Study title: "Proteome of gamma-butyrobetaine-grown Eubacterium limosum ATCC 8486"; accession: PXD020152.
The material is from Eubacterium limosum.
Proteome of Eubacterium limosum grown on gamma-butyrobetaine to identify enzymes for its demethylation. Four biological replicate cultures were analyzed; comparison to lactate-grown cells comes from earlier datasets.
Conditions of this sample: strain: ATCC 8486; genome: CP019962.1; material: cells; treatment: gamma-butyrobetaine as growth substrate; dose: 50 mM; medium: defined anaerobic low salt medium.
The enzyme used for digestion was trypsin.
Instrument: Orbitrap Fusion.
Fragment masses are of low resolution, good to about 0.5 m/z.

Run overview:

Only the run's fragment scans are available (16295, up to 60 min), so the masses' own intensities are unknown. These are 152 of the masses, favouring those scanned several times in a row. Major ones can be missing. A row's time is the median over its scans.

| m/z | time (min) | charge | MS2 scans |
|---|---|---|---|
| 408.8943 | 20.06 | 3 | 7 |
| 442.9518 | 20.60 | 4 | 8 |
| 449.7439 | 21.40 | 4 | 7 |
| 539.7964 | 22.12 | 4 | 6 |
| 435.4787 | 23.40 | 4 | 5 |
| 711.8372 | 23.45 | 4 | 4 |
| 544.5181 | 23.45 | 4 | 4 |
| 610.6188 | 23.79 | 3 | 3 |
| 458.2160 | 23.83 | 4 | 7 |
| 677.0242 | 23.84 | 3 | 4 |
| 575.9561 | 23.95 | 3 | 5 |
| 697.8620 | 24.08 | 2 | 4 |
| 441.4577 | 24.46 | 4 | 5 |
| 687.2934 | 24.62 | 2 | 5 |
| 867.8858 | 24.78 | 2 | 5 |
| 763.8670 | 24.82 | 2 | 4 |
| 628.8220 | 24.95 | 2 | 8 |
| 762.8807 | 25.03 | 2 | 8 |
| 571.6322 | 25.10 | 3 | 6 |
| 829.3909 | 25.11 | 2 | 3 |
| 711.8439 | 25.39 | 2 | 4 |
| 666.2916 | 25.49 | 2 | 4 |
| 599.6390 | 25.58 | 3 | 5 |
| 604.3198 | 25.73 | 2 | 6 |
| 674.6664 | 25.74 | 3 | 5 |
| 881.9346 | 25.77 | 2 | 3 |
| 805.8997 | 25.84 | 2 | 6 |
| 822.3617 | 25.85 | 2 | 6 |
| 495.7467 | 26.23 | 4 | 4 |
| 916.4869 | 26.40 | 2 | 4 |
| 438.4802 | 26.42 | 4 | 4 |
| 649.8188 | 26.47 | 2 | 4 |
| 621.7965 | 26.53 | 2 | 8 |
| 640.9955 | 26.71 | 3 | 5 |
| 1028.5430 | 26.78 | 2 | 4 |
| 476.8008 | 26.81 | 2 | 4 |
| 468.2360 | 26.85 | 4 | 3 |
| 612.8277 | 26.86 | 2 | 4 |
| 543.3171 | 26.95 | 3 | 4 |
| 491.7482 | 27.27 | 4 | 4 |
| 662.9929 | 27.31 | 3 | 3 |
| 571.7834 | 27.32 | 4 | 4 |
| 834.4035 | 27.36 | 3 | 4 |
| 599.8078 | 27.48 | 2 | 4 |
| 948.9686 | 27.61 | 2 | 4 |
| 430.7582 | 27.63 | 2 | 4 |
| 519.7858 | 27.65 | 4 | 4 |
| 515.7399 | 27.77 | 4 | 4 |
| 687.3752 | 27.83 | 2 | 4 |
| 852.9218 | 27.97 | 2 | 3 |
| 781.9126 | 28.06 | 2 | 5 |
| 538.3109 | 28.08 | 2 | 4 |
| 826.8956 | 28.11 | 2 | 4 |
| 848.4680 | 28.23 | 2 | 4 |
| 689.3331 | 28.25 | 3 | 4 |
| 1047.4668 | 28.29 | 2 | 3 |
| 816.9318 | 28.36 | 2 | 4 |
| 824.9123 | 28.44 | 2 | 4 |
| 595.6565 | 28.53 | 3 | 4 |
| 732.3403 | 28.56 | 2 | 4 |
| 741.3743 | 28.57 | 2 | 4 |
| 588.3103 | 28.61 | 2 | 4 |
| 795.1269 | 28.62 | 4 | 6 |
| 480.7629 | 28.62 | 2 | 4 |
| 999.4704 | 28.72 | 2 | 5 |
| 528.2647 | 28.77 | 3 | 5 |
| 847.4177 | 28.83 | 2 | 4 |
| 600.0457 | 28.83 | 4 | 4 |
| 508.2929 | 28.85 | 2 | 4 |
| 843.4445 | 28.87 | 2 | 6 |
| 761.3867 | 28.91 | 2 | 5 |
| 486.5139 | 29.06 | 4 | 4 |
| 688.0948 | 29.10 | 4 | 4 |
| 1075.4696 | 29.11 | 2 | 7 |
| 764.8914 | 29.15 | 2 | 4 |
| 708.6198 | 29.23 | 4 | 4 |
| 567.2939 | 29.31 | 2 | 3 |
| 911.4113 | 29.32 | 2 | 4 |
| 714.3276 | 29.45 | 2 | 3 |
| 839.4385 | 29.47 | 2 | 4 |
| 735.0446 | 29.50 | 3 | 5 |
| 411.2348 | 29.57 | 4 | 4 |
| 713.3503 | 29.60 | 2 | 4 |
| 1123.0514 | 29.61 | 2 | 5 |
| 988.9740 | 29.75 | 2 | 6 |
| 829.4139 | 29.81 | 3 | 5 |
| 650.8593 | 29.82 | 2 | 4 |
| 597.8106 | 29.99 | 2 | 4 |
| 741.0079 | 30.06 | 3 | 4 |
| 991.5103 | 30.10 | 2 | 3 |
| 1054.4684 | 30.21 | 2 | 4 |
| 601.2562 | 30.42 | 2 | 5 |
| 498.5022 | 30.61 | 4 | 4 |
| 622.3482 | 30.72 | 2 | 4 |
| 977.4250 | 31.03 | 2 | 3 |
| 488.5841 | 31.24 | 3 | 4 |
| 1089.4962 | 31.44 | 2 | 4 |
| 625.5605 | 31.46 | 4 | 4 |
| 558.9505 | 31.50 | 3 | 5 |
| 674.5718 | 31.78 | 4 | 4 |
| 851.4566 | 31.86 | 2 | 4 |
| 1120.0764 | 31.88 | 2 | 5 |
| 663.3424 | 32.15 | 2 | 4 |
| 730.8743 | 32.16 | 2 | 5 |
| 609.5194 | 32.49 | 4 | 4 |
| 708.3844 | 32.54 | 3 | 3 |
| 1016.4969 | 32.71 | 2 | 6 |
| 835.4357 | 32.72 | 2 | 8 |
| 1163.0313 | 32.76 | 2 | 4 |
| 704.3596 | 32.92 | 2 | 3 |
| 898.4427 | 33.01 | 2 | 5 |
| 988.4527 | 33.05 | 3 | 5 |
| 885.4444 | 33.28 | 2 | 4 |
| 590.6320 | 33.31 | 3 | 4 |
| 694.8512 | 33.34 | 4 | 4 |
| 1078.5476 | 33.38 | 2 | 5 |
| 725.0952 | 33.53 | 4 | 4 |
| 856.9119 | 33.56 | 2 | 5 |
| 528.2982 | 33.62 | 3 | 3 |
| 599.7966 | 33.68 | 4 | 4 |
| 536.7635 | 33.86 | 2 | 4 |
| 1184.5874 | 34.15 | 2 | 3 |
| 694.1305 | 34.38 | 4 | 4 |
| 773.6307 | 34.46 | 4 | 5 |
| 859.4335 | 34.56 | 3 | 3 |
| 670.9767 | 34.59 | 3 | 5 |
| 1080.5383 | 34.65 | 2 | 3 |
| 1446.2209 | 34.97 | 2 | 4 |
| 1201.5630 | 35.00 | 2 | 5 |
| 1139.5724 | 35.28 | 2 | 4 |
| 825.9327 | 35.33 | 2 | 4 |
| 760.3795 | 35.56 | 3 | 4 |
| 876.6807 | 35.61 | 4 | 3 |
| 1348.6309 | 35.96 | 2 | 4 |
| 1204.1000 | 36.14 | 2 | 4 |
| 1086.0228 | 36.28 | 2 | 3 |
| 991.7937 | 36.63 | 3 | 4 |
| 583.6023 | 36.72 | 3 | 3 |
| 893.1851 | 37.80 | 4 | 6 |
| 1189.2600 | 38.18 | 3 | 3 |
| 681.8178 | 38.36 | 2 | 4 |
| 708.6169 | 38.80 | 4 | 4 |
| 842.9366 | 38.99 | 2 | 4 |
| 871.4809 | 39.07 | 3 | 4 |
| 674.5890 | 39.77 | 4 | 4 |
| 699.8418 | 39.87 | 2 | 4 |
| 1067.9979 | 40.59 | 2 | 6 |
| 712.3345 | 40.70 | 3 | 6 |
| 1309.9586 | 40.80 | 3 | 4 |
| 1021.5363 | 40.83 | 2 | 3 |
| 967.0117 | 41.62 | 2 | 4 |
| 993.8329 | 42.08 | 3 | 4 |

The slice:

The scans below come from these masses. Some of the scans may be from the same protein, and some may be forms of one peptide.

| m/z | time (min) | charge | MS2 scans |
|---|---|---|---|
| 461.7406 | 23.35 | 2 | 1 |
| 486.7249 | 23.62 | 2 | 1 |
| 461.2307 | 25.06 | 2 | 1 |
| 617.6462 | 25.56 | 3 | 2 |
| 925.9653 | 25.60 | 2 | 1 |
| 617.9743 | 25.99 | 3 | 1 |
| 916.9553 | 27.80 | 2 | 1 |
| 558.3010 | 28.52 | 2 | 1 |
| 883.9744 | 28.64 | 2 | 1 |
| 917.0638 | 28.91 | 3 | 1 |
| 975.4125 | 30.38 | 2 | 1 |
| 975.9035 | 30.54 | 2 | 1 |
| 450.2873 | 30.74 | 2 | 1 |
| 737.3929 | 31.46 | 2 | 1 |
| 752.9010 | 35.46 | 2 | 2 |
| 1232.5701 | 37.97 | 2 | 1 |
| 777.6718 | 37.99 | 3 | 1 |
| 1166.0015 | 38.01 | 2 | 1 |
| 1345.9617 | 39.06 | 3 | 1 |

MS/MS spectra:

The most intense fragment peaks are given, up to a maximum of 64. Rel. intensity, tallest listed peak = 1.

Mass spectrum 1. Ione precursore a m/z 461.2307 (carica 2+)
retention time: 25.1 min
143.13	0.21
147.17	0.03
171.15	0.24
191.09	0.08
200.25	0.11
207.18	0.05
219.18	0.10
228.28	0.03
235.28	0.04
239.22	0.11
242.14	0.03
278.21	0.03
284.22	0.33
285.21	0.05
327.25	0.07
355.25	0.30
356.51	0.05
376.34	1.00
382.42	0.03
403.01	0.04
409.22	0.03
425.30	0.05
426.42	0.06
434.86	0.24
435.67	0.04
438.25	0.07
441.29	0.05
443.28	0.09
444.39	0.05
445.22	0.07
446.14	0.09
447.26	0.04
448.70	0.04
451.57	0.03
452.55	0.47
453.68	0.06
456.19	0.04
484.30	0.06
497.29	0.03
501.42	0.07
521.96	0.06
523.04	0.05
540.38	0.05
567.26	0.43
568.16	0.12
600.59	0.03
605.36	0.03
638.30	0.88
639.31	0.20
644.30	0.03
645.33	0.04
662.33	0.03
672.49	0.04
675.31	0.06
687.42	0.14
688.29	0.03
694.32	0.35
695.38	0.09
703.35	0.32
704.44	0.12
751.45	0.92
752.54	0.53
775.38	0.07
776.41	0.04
Ranking:
1) GILAEC(cam)MK, probability 0.99
Protein: Phosphoenolpyruvate-protein phosphotransferase (ptsP, A0AAC9QV29)
Explained peaks:
143.13 → a2
147.17 → y1
171.15 → b2
278.21 → y2
284.22 → b3
327.25 → a4
355.25 → b4
376.34 → y6^2
438.25 → y3
452.55 → parent-H2O^2
484.30 → b5
567.26 → y4
568.16 → y4 isotope
638.30 → y5
639.31 → y5 isotope
644.30 → b6
751.45 → y6
752.54 → y6 isotope
775.38 → b7
776.41 → b7 isotope

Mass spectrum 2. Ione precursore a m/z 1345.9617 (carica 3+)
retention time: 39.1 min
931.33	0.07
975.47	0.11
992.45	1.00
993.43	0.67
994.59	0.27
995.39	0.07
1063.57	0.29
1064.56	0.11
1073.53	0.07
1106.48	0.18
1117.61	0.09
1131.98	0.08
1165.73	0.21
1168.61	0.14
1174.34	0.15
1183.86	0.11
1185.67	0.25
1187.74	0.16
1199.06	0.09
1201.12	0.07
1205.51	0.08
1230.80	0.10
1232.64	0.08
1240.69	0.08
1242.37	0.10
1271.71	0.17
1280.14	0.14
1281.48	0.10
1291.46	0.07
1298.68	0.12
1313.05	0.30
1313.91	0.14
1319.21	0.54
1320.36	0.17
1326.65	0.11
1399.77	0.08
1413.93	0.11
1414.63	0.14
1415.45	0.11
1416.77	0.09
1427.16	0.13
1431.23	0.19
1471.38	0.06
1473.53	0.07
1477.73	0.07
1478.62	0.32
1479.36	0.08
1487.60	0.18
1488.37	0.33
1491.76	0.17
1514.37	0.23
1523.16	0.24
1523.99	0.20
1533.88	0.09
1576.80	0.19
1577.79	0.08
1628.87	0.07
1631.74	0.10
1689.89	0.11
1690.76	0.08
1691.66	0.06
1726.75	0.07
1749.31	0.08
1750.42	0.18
Ranking:
1) VLNNVM(ox)GVENVDISC(cam)LDEDTIIVADDLAPSDTAQMDK, probability 0.90
Protein: Phosphoenolpyruvate-protein phosphotransferase (ptsP, A0AAC9QV29)
Explained peaks:
975.47 → y9-NH3
992.45 → y9
993.43 → y9 isotope
1063.57 → y10
1064.56 → y10 isotope
1117.61 → b20^2
1131.98 → y21^2
1168.61 → b11-NH3
1174.34 → b21^2
1185.67 → b11
1230.80 → b22^2
1280.14 → b23^2
1291.46 → y12
1413.93 → b13
1477.73 → y14
1478.62 → b27-H2O^2
1487.60 → b27^2
1523.16 → b28^2
1576.80 → y15
1577.79 → y15 isotope
1689.89 → y16
1690.76 → y16 isotope

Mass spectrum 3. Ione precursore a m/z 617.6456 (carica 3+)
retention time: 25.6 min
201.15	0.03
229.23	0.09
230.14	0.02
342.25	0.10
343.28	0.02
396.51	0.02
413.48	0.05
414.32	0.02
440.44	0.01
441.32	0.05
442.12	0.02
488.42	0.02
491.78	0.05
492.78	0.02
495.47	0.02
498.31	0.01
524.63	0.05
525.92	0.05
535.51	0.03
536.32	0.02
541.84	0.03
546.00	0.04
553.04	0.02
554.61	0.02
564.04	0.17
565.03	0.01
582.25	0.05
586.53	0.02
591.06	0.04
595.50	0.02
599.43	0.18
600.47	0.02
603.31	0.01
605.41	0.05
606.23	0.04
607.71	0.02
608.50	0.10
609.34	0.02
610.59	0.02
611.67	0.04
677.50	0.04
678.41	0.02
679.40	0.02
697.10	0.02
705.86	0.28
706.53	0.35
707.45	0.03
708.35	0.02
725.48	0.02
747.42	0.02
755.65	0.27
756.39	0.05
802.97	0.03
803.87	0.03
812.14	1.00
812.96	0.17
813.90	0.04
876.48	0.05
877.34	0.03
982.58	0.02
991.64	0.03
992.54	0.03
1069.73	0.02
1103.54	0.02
Ranking:
1) VELVGNIGSPNDTDGVHK, probability 0.99
Protein: Phosphoenolpyruvate-protein phosphotransferase (ptsP, A0AAC9QV29)
Explained peaks:
201.15 → a2
229.23 → b2
342.25 → b3
441.32 → b4
442.12 → b4 isotope
491.78 → y9^2
535.51 → y10^2
564.04 → y11^2
677.50 → y13^2
705.86 → y14^2
706.53 → b14^2
725.48 → b7
755.65 → y15^2
812.14 → y16^2
876.48 → y17^2
982.58 → y9

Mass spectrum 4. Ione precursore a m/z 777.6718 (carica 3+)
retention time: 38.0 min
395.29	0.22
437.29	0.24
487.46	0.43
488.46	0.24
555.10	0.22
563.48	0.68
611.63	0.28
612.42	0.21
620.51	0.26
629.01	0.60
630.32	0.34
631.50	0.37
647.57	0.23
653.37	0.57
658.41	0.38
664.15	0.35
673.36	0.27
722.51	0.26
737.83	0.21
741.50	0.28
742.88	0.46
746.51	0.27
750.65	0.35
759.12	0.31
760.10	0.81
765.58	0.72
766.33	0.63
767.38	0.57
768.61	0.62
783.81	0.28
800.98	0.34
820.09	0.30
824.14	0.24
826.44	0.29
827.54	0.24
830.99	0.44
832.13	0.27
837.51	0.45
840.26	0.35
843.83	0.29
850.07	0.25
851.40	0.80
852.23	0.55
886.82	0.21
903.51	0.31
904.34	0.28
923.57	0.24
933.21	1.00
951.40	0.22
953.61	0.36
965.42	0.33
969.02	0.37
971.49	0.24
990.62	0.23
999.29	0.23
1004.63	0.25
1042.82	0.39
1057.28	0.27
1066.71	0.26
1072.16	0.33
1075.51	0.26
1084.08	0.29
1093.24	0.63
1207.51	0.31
Ranking:
1) STFMYTGDTAMC(cam)QALEEFTK, probability 0.99
Protein: MBL fold metallo-hydrolase (B2M23_08910, A0AAC9W344)
Explained peaks:
395.29 → y3
563.48 → y9^2
629.01 → y10^2
630.32 → b5
653.37 → y5
664.15 → y11^2
800.98 → y14^2
830.99 → b15-H2O^2
837.51 → y7
840.26 → b15^2
851.40 → y15^2
903.51 → b8
933.21 → y16^2
965.42 → y8
969.02 → b17^2
1004.63 → b9
1042.82 → b18^2
1072.16 → y18^2
1075.51 → b10
1084.08 → b19-H2O^2
1093.24 → b19^2

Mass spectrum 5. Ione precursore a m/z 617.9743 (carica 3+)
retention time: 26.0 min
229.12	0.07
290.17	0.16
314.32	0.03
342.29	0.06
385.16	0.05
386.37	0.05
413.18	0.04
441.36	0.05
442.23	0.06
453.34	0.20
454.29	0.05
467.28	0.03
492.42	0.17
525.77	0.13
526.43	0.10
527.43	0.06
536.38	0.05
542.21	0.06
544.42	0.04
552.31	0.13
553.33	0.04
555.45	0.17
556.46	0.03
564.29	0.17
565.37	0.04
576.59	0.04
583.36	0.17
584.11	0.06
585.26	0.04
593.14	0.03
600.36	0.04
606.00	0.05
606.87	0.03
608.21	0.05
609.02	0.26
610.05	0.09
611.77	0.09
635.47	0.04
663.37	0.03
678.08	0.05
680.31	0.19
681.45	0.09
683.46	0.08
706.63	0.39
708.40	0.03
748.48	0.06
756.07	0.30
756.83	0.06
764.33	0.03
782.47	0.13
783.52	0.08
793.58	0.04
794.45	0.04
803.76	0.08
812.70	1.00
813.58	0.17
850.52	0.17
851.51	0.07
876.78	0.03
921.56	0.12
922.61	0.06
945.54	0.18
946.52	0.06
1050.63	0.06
Compared with scan 3, the neutral mass is about 0.99 Da heavier. The peaks in common include scan 3's b2, b3, b4, y11^2 and y15^2.
Ranking:
1) VELVGNIGSPN(deam)DTDGVHK, probability 0.85
Protein: Phosphoenolpyruvate-protein phosphotransferase (ptsP, A0AAC9QV29)
Explained peaks:
229.12 → b2
342.29 → b3
441.36 → b4
492.42 → y9^2
555.45 → y5 or y11-H2O^2
564.29 → y11^2
706.63 → y14^2 or b14^2
708.40 → b7-NH3
756.07 → y15^2
782.47 → b8
783.52 → b8 isotope
812.70 → y16^2

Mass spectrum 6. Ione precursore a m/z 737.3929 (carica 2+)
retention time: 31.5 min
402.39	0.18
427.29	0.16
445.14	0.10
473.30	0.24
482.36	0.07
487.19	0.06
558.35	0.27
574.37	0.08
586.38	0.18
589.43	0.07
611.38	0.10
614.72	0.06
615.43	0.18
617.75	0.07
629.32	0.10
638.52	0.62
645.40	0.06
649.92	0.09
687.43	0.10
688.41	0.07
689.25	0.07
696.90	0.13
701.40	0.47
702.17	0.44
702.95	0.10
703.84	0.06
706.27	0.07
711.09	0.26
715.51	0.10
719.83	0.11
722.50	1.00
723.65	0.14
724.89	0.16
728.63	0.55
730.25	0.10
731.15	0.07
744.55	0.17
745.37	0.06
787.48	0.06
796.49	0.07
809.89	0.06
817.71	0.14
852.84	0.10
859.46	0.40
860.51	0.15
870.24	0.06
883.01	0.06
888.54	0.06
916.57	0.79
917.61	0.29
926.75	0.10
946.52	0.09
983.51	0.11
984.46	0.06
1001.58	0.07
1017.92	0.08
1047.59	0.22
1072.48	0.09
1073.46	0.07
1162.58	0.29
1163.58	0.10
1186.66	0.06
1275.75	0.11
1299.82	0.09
Ranking:
1) VVLDMGN(deam)GTLANLR, probability 0.98
Protein: MBL fold metallo-hydrolase (B2M23_08910, A0AAC9W344)
Explained peaks:
402.39 → y3
427.29 → b4
473.30 → y4
558.35 → b5
586.38 → y5
615.43 → b6
638.52 → y12^2
687.43 → y6
728.63 → parent-H2O^2
730.25 → b7
744.55 → y7
745.37 → y7 isotope
787.48 → b8
859.46 → y8
860.51 → y8 isotope
888.54 → b9
916.57 → y9
917.61 → y9 isotope
983.51 → b10-H2O
1001.58 → b10
1047.59 → y10
1072.48 → b11
1073.46 → b11 isotope
1162.58 → y11
1163.58 → y11 isotope
1186.66 → b12
1275.75 → y12
1299.82 → b13

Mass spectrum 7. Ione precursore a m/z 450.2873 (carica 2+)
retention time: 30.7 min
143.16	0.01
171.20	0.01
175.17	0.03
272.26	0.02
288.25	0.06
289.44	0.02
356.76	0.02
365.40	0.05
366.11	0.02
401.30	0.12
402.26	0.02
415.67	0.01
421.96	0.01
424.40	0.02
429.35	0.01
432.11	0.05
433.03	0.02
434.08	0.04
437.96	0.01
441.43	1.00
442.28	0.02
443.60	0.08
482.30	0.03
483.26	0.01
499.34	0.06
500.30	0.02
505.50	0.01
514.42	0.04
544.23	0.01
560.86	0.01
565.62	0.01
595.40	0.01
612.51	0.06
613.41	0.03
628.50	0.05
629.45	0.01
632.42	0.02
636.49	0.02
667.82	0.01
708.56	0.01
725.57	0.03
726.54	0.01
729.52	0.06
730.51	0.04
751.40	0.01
Ranking:
1) GLTNILLR, probability 0.99
Protein: non-specific protein-tyrosine kinase (PTZ04_20180, A0ABT5UV81)
Explained peaks:
175.17 → y1
288.25 → y2
365.40 → y6^2
401.30 → y3
402.26 → y3 isotope
441.43 → parent-H2O^2
482.30 → b5-NH3
483.26 → b5-NH3 isotope
499.34 → b5
500.30 → b5 isotope
514.42 → y4
612.51 → b6
613.41 → b6 isotope
628.50 → y5
629.45 → y5 isotope
725.57 → b7
726.54 → b7 isotope
729.52 → y6

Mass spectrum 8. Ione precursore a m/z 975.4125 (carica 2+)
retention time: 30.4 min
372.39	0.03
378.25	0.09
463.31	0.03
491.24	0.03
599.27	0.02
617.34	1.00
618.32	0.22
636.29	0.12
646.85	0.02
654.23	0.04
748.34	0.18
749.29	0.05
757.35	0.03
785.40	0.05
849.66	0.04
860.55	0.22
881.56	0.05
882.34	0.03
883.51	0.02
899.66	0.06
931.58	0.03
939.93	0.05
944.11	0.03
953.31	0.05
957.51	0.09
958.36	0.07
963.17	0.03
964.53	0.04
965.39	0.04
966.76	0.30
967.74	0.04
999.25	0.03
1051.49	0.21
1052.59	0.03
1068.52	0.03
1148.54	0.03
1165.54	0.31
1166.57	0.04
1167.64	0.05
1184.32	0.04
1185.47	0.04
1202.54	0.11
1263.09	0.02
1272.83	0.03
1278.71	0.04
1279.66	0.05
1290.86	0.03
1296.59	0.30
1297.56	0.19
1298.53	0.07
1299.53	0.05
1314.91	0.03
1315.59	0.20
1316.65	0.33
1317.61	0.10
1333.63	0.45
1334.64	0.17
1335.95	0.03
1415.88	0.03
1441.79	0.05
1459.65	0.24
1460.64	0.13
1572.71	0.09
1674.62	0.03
Ranking:
1) TEFLYMNSDTMPDEEK, probability 0.99
Protein: Phosphoenolpyruvate-protein phosphotransferase (ptsP, A0AAC9QV29)
Explained peaks:
378.25 → b3
463.31 → a4
491.24 → b4
599.27 → y5-H2O
617.34 → y5
618.32 → y5 isotope
636.29 → b5-H2O
748.34 → y6
749.29 → y6 isotope
757.35 → a6
785.40 → b6
860.55 → y14^2
881.56 → b7-H2O
964.53 → y8
966.76 → parent-H2O^2
1051.49 → y9
1052.59 → y9 isotope
1148.54 → y10-NH3
1165.54 → y10
1166.57 → y10 isotope
1185.47 → b10-NH3
1202.54 → b10
1278.71 → y11-H2O
1296.59 → y11
1297.56 → y11 isotope
1315.59 → b11-H2O
1316.65 → b11-NH3
1317.61 → b11-NH3 isotope
1333.63 → b11
1334.64 → b11 isotope
1459.65 → y12
1460.64 → y12 isotope
1572.71 → y13
1674.62 → b14

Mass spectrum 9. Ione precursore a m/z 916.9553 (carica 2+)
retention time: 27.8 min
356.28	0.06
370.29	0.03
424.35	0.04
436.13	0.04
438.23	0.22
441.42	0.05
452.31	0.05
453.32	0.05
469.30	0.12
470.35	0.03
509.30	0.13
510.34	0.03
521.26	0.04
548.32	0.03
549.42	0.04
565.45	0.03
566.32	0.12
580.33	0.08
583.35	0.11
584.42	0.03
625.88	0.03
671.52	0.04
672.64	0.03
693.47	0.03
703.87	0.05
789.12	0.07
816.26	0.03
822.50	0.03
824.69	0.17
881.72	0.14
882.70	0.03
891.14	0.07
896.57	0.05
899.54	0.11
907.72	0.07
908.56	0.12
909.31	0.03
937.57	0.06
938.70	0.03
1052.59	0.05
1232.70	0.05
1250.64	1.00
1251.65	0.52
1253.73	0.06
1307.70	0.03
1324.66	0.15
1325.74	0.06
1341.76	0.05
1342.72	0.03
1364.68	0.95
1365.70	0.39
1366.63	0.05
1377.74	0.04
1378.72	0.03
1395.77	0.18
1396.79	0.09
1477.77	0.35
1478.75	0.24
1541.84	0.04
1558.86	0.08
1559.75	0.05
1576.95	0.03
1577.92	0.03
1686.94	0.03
Ranking:
1) GQAVINPTDDELAAYQK, probability 0.99
Protein: Phosphoenolpyruvate-protein phosphotransferase (ptsP, A0AAC9QV29)
Explained peaks:
356.28 → b4
438.23 → y3
441.42 → a5
452.31 → b5-NH3
469.30 → b5
470.35 → b5 isotope
509.30 → y4
510.34 → y4 isotope
565.45 → b6-H2O
566.32 → b6-NH3
580.33 → y5
583.35 → b6
584.42 → b6 isotope
625.88 → y11^2
693.47 → y6
789.12 → y14^2
822.50 → y7
824.69 → y15^2
896.57 → b9
937.57 → y8
938.70 → y8 isotope
1052.59 → y9
1232.70 → y11-H2O
1250.64 → y11
1251.65 → y11 isotope
1253.73 → b12
1307.70 → b13-NH3
1324.66 → b13
1325.74 → b13 isotope
1364.68 → y12
1365.70 → y12 isotope
1377.74 → b14-H2O
1395.77 → b14
1396.79 → b14 isotope
1477.77 → y13
1478.75 → y13 isotope
1541.84 → b15-NH3
1576.95 → y14
1577.92 → y14 isotope
1686.94 → b16

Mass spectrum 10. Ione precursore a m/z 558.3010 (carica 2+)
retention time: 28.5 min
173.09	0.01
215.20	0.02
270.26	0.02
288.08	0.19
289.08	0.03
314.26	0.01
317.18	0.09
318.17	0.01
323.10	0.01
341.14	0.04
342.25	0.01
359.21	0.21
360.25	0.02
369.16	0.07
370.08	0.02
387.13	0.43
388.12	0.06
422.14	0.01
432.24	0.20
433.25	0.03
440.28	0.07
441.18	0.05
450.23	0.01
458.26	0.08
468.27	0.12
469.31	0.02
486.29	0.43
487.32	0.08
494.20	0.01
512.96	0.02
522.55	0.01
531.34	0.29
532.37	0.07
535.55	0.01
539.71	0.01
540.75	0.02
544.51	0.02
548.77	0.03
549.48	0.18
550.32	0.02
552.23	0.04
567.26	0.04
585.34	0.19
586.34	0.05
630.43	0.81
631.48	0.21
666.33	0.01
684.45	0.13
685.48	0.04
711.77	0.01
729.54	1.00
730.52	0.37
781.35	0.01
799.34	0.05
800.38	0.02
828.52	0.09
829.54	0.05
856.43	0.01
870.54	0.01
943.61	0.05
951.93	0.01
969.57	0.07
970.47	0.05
Ranking:
1) N(deam)GDVVVVDGLK, probability 0.98
Protein: Phosphoenolpyruvate-protein phosphotransferase (ptsP, A0AAC9QV29)
Explained peaks:
288.08 → b3
317.18 → y3
359.21 → a4
369.16 → b4-H2O
387.13 → b4
388.12 → b4 isotope
432.24 → y4
433.25 → y4 isotope
458.26 → a5
468.27 → b5-H2O
486.29 → b5
487.32 → b5 isotope
531.34 → y5
532.37 → y5 isotope
549.48 → parent-H2O^2
567.26 → b6-H2O
585.34 → b6
586.34 → b6 isotope
630.43 → y6
631.48 → y6 isotope
684.45 → b7
685.48 → b7 isotope
729.54 → y7
730.52 → y7 isotope
799.34 → b8
800.38 → b8 isotope
828.52 → y8
829.54 → y8 isotope
856.43 → b9
943.61 → y9
969.57 → b10
970.47 → b10 isotope

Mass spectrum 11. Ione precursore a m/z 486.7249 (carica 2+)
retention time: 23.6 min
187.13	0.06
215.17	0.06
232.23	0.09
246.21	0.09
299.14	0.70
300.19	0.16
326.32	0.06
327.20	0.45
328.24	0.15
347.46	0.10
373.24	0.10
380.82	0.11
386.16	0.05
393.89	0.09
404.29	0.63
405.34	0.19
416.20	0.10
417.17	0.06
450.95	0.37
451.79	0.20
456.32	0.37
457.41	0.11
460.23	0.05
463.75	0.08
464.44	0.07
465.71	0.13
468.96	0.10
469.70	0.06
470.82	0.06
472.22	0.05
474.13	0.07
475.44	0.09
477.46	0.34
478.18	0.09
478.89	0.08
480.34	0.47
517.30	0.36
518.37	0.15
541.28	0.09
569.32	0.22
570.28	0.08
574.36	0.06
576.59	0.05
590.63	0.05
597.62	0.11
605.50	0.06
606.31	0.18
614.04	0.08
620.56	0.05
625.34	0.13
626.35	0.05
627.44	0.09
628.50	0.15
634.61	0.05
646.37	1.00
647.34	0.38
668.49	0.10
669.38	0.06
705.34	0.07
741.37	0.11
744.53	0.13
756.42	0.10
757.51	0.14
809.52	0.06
Ranking:
1) YYEIGN(deam)GR, probability 0.98
Protein: MBL fold metallo-hydrolase (B2M23_08910, A0AAC9W344)
Explained peaks:
215.17 → y2-NH3
232.23 → y2
299.14 → a2
327.20 → b2
404.29 → y4
405.34 → y4 isotope
456.32 → b3
457.41 → b3 isotope
477.46 → parent-H2O^2
517.30 → y5
518.37 → y5 isotope
541.28 → a4
569.32 → b4
570.28 → b4 isotope
626.35 → b5
646.37 → y6
647.34 → y6 isotope
741.37 → b6
809.52 → y7

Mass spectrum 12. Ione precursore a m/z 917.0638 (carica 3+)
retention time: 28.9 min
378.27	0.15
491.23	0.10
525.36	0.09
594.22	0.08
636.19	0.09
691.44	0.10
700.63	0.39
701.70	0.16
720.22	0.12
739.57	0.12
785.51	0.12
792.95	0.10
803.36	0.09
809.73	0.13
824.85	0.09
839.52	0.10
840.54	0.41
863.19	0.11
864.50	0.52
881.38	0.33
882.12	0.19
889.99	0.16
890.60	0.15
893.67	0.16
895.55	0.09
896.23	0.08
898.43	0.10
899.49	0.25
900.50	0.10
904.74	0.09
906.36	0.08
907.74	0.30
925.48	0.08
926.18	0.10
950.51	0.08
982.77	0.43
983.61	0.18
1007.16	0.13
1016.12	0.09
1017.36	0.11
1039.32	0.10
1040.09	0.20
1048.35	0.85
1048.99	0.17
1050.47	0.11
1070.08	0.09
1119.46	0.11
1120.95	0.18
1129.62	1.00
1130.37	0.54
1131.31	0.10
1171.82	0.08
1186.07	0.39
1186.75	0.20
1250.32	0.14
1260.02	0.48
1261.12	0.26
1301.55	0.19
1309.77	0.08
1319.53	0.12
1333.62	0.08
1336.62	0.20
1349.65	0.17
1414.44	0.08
Ranking:
1) TEFLYMNSDTM(ox)PDEEKQYEAYK isolated at M+1, probability 0.98
Protein: Phosphoenolpyruvate-protein phosphotransferase (ptsP, A0AAC9QV29)
Explained peaks:
378.27 → b3
491.23 → b4
700.63 → y11^2
824.85 → y13^2
882.12 → y14^2
899.49 → b7
900.50 → b7 isotope
925.48 → y15^2
982.77 → y16^2
1048.35 → y17^2
1129.62 → y18^2
1186.07 → y19^2
1260.02 → y20^2
1301.55 → b21^2
1349.65 → b11

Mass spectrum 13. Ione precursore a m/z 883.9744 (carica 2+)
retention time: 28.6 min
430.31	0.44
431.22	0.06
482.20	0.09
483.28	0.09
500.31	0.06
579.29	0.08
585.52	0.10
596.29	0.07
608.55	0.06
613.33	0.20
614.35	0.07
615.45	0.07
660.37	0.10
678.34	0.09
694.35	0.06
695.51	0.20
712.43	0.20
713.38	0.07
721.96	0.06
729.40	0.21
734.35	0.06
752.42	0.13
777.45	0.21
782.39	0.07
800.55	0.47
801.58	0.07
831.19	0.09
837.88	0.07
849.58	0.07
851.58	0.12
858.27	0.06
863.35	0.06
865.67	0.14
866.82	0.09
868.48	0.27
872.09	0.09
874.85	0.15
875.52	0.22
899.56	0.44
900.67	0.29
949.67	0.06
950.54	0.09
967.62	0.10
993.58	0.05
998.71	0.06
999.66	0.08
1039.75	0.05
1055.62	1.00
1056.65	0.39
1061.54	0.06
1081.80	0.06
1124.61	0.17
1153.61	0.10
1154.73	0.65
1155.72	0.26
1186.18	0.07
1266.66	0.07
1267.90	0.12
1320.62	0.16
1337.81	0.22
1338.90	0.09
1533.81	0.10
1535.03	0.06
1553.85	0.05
Ranking:
1) NVN(deam)GNIVGVVANNAPVSK, probability 0.85
2) NVNGN(deam)IVGVVANNAPVSK, probability 0.15
The site of the modification is ambiguous.
Protein: non-specific protein-tyrosine kinase (PTZ04_20180, A0ABT5UV81)
Explained peaks, taking the likeliest candidate:
430.31 → y4
431.22 → y4 isotope
482.20 → b5-H2O
483.28 → b5-NH3
500.31 → b5
596.29 → b6-NH3
613.33 → b6
614.35 → b6 isotope
615.45 → y6
694.35 → b7-H2O
695.51 → b7-NH3
712.43 → b7
713.38 → b7 isotope
729.40 → y7
752.42 → b8-NH3
777.45 → y16^2
782.39 → y8-H2O
800.55 → y8
801.58 → y8 isotope
851.58 → b9-NH3
868.48 → b9
874.85 → parent-H2O^2
899.56 → y9
900.67 → y9 isotope
949.67 → b10-H2O
950.54 → b10-NH3
967.62 → b10
998.71 → y10
1055.62 → y11
1056.65 → y11 isotope
1154.73 → y12
1155.72 → y12 isotope
1266.66 → b13
1267.90 → y13
1320.62 → b14-NH3
1337.81 → b14
1338.90 → b14 isotope
1533.81 → b16
1553.85 → y16

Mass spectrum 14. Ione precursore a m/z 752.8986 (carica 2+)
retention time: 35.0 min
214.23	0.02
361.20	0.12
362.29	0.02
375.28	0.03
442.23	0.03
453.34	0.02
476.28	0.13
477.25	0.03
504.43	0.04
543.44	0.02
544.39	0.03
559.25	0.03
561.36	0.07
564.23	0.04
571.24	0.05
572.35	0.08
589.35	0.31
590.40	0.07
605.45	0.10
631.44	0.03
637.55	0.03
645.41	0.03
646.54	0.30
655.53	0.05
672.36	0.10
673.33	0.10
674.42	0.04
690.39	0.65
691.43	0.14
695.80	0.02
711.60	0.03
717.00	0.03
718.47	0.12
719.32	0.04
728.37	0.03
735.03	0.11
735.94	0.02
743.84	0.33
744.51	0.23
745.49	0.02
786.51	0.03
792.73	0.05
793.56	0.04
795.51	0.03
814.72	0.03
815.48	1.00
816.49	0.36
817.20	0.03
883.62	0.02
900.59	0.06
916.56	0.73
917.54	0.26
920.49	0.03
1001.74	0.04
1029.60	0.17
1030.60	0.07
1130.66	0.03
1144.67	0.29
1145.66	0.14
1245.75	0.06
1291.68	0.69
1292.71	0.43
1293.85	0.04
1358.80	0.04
Ranking:
1) NVFDLTPITEDLK, probability 0.99
Protein: MBL fold metallo-hydrolase (B2M23_08910, A0AAC9W344)
Explained peaks:
214.23 → b2
361.20 → b3
362.29 → b3 isotope
375.28 → y3
476.28 → b4
477.25 → b4 isotope
504.43 → y4
561.36 → a5
571.24 → b5-H2O
572.35 → b5-NH3
589.35 → b5
590.40 → b5 isotope
605.45 → y5
646.54 → y11^2
672.36 → b6-H2O
673.33 → b6-NH3
674.42 → b6-NH3 isotope
690.39 → b6
691.43 → b6 isotope
718.47 → y6
719.32 → y6 isotope
743.84 → parent-H2O^2
815.48 → y7
816.49 → y7 isotope
883.62 → b8-NH3
900.59 → b8
916.56 → y8
917.54 → y8 isotope
1029.60 → y9
1030.60 → y9 isotope
1130.66 → b10
1144.67 → y10
1145.66 → y10 isotope
1245.75 → b11
1291.68 → y11
1292.71 → y11 isotope
1358.80 → b12

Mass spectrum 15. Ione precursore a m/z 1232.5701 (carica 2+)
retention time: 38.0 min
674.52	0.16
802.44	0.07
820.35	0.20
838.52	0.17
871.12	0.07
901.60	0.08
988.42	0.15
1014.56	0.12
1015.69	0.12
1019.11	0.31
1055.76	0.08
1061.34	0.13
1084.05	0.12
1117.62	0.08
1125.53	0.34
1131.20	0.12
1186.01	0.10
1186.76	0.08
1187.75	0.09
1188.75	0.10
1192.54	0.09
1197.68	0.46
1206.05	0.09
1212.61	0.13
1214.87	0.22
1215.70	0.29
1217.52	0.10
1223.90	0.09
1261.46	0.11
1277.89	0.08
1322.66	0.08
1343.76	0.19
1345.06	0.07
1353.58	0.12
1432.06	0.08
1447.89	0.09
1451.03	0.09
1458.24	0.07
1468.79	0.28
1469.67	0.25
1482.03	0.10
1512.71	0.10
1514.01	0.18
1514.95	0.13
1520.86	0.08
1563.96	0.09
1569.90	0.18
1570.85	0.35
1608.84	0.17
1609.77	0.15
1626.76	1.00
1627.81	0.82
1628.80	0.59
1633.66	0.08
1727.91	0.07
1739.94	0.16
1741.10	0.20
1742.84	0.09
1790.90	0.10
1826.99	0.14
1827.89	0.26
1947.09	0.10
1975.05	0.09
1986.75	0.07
Ranking:
1) EVDFFSIGTN(deam)DLC(cam)QYTLAVDR, probability 0.98
Protein: Phosphoenolpyruvate-protein phosphotransferase (ptsP, A0AAC9QV29)
Explained peaks:
674.52 → y6
838.52 → b7
1061.34 → y18^2
1125.53 → y9
1223.90 → parent-H2O^2
1322.66 → b12-NH3
1468.79 → y12
1469.67 → y12 isotope
1569.90 → y13
1608.84 → y14-H2O
1626.76 → y14
1739.94 → y15
1741.10 → y15 isotope
1790.90 → b15
1826.99 → y16

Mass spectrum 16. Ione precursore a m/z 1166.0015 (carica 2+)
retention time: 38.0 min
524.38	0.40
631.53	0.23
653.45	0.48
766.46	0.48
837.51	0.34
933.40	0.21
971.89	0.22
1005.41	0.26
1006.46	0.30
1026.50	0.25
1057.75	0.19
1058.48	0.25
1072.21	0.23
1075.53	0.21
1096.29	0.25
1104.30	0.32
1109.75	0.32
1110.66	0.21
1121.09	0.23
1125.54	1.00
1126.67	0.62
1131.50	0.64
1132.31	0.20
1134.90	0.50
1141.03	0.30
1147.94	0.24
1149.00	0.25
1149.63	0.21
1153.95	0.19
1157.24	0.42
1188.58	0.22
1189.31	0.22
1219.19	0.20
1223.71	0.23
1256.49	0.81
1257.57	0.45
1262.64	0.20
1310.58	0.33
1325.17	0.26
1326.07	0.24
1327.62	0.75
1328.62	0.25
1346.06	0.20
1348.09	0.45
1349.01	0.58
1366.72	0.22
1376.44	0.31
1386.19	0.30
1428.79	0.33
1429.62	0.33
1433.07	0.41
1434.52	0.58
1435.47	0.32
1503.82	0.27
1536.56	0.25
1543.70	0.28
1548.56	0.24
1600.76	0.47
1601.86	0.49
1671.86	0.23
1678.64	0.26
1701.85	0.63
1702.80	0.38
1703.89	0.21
Same neutral mass as scan 4, in a different charge state and at about the same time. Recurring here: that scan's b10, y5, y7 and y18^2.
Ranking:
1) STFMYTGDTAMC(cam)QALEEFTK, probability 0.99
Protein: MBL fold metallo-hydrolase (B2M23_08910, A0AAC9W344)
Explained peaks:
524.38 → y4
653.45 → y5
766.46 → y6
837.51 → y7
1072.21 → y18^2
1075.53 → b10
1125.54 → y9
1126.67 → y9 isotope
1157.24 → parent-H2O^2
1188.58 → b11-H2O
1256.49 → y10
1257.57 → y10 isotope
1327.62 → y11
1328.62 → y11 isotope
1366.72 → b12
1428.79 → y12
1429.62 → y12 isotope
1543.70 → y13
1548.56 → b14-NH3
1600.76 → y14
1601.86 → y14 isotope
1678.64 → b15
1701.85 → y15
1702.80 → y15 isotope

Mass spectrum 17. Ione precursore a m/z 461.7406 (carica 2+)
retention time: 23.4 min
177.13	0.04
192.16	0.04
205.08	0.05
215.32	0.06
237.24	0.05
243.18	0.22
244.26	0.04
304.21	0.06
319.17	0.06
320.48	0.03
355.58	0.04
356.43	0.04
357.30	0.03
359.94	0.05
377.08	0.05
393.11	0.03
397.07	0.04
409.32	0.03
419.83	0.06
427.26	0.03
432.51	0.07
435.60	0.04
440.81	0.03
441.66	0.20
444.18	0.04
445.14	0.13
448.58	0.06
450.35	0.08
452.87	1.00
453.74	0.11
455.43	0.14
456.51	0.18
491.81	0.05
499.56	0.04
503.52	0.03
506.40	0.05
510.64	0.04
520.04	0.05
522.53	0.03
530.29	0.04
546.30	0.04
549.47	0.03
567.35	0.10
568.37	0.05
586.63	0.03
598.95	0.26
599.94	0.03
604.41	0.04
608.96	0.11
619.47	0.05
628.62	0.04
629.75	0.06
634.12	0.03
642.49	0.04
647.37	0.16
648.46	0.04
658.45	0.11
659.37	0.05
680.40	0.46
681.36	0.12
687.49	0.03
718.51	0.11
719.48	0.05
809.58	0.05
Ranking:
1) GFATNIGSR, probability 0.99
Protein: Phosphoenolpyruvate-protein phosphotransferase (ptsP, A0AAC9QV29)
Explained peaks:
177.13 → a2
205.08 → b2
319.17 → y3
452.87 → parent-H2O^2
546.30 → y5
604.41 → b6
647.37 → y6
648.46 → y6 isotope
718.51 → y7
719.48 → y7 isotope

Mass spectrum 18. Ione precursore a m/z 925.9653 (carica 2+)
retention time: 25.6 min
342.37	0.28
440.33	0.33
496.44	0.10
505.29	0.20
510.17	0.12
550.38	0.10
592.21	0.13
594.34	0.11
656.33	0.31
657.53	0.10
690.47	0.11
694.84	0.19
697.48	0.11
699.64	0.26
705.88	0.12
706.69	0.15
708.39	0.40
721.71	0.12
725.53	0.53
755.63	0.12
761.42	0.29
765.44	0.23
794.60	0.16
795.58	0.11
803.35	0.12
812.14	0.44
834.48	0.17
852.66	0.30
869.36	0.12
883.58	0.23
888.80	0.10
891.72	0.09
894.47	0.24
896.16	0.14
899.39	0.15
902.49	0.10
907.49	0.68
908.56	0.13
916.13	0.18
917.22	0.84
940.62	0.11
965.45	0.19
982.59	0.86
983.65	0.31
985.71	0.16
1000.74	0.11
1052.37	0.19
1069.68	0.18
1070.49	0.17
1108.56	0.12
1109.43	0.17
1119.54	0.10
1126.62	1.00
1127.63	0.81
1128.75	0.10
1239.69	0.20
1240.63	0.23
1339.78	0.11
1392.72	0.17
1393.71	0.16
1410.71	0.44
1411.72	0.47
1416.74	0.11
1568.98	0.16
The same neutral mass as scan 3, in a different charge state and at about the same time. Shared peaks include scan 3's b3, b7, y9, y14^2, y15^2 and y16^2.
Ranking:
1) VELVGNIGSPNDTDGVHK, probability 0.99
Protein: Phosphoenolpyruvate-protein phosphotransferase (ptsP, A0AAC9QV29)
Explained peaks:
342.37 → b3
440.33 → y4
594.34 → b6-H2O
656.33 → y6
657.53 → y6 isotope
697.48 → a7
705.88 → y14^2
708.39 → b7-NH3
725.53 → b7
755.63 → y15^2
765.44 → b8-NH3
812.14 → y16^2
917.22 → parent-H2O^2
982.59 → y9
983.65 → y9 isotope
1069.68 → y10
1108.56 → y11-H2O
1126.62 → y11
1127.63 → y11 isotope
1239.69 → y12
1392.72 → y14-H2O
1410.71 → y14
1411.72 → b14

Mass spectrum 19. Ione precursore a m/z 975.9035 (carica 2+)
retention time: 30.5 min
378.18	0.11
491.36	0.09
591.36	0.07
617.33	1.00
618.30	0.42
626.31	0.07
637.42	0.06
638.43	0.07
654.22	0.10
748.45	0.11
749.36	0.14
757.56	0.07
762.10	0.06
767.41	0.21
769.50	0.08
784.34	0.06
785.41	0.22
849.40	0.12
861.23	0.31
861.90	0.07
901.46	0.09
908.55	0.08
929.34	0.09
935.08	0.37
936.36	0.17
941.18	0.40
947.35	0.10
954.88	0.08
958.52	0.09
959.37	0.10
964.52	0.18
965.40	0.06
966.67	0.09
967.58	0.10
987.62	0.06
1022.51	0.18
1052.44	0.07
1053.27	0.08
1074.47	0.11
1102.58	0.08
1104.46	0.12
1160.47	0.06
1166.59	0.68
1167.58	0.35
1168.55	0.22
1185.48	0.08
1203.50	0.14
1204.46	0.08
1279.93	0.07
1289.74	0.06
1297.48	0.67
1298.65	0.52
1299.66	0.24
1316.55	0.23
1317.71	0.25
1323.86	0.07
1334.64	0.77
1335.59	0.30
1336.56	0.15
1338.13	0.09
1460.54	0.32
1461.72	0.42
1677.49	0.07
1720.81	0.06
Against scan 8, the neutral mass is about 0.98 Da heavier. Shared peaks include that scan's b3, b4, b6, y5, y6 and y8.
Ranking:
1) TEFLYMN(deam)SDTMPDEEK, probability 0.80
Protein: Phosphoenolpyruvate-protein phosphotransferase (ptsP, A0AAC9QV29), if the peptide is right
Explained peaks:
378.18 → b3
491.36 → b4
617.33 → y5
618.30 → y5 isotope
626.31 → a5
637.42 → b5-NH3
654.22 → b5
748.45 → y6
757.56 → a6
767.41 → b6-H2O
785.41 → b6
849.40 → y7
861.23 → y14^2
947.35 → y8-NH3
959.37 → a8
964.52 → y8
965.40 → y8 isotope
987.62 → b8
1074.47 → a9
1102.58 → b9
1166.59 → y10
1167.58 → y10 isotope
1185.48 → b10-H2O
1203.50 → b10
1204.46 → b10 isotope
1297.48 → y11
1298.65 → y11 isotope
1316.55 → b11-H2O
1334.64 → b11
1335.59 → b11 isotope
1460.54 → y12
1720.81 → y14

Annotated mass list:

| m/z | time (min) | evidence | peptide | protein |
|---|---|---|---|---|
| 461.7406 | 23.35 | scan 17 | GFATNIGSR | ptsP |
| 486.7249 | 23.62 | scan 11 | YYEIGN(deam)GR | MBL fold metallo-hydrolase (A0AAC9W344) |
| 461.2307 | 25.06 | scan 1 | GILAEC(cam)MK | ptsP |
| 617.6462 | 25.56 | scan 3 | VELVGNIGSPNDTDGVHK | ptsP |
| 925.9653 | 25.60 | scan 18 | VELVGNIGSPNDTDGVHK | ptsP |
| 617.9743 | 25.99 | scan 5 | VELVGNIGSPN(deam)DTDGVHK | ptsP |
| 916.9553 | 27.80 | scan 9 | GQAVINPTDDELAAYQK | ptsP |
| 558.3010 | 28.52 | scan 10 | N(deam)GDVVVVDGLK | ptsP |
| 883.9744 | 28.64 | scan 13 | NVN(deam)GNIVGVVANNAPVSK (site uncertain) | non-specific protein-tyrosine kinase (A0ABT5UV81) |
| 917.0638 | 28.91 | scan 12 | TEFLYMNSDTM(ox)PDEEKQYEAYK isolated at M+1 | ptsP |
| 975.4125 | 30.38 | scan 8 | TEFLYMNSDTMPDEEK | ptsP |
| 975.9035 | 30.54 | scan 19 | TEFLYMN(deam)SDTMPDEEK (uncertain) | ptsP, if the peptide is right |
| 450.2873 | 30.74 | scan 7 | GLTNILLR | non-specific protein-tyrosine kinase (A0ABT5UV81) |
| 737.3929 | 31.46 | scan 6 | VVLDMGN(deam)GTLANLR | MBL fold metallo-hydrolase (A0AAC9W344) |
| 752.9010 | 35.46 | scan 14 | NVFDLTPITEDLK | MBL fold metallo-hydrolase (A0AAC9W344) |
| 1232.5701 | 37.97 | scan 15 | EVDFFSIGTN(deam)DLC(cam)QYTLAVDR | ptsP |
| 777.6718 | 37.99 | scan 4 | STFMYTGDTAMC(cam)QALEEFTK | MBL fold metallo-hydrolase (A0AAC9W344) |
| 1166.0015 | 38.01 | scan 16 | STFMYTGDTAMC(cam)QALEEFTK | MBL fold metallo-hydrolase (A0AAC9W344) |
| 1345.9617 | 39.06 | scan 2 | VLNNVM(ox)GVENVDISC(cam)LDEDTIIVADDLAPSDTAQMDK | ptsP |

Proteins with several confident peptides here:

- Scans 1, 2, 3, 5, 8, 9, 10, 12, 15, 17 and 18: 9 peptides of Phosphoenolpyruvate-protein phosphotransferase (ptsP, A0AAC9QV29). These scans cover residues 136-172, 177-185, 213-240, 268-285, 296-317, 403-410 and 444-464 of its 577 residues. Scan 19 may belong here too.
- Scans 4, 6, 11, 14 and 16: 4 peptides of MBL fold metallo-hydrolase (B2M23_08910, A0AAC9W344). These scans cover residues 31-44, 101-113, 142-161 and 213-220 of its 236 residues.
- Scans 7 and 13: 2 peptides of non-specific protein-tyrosine kinase (PTZ04_20180, A0ABT5UV81). These scans cover residues 90-97 and 194-211 of its 244 residues.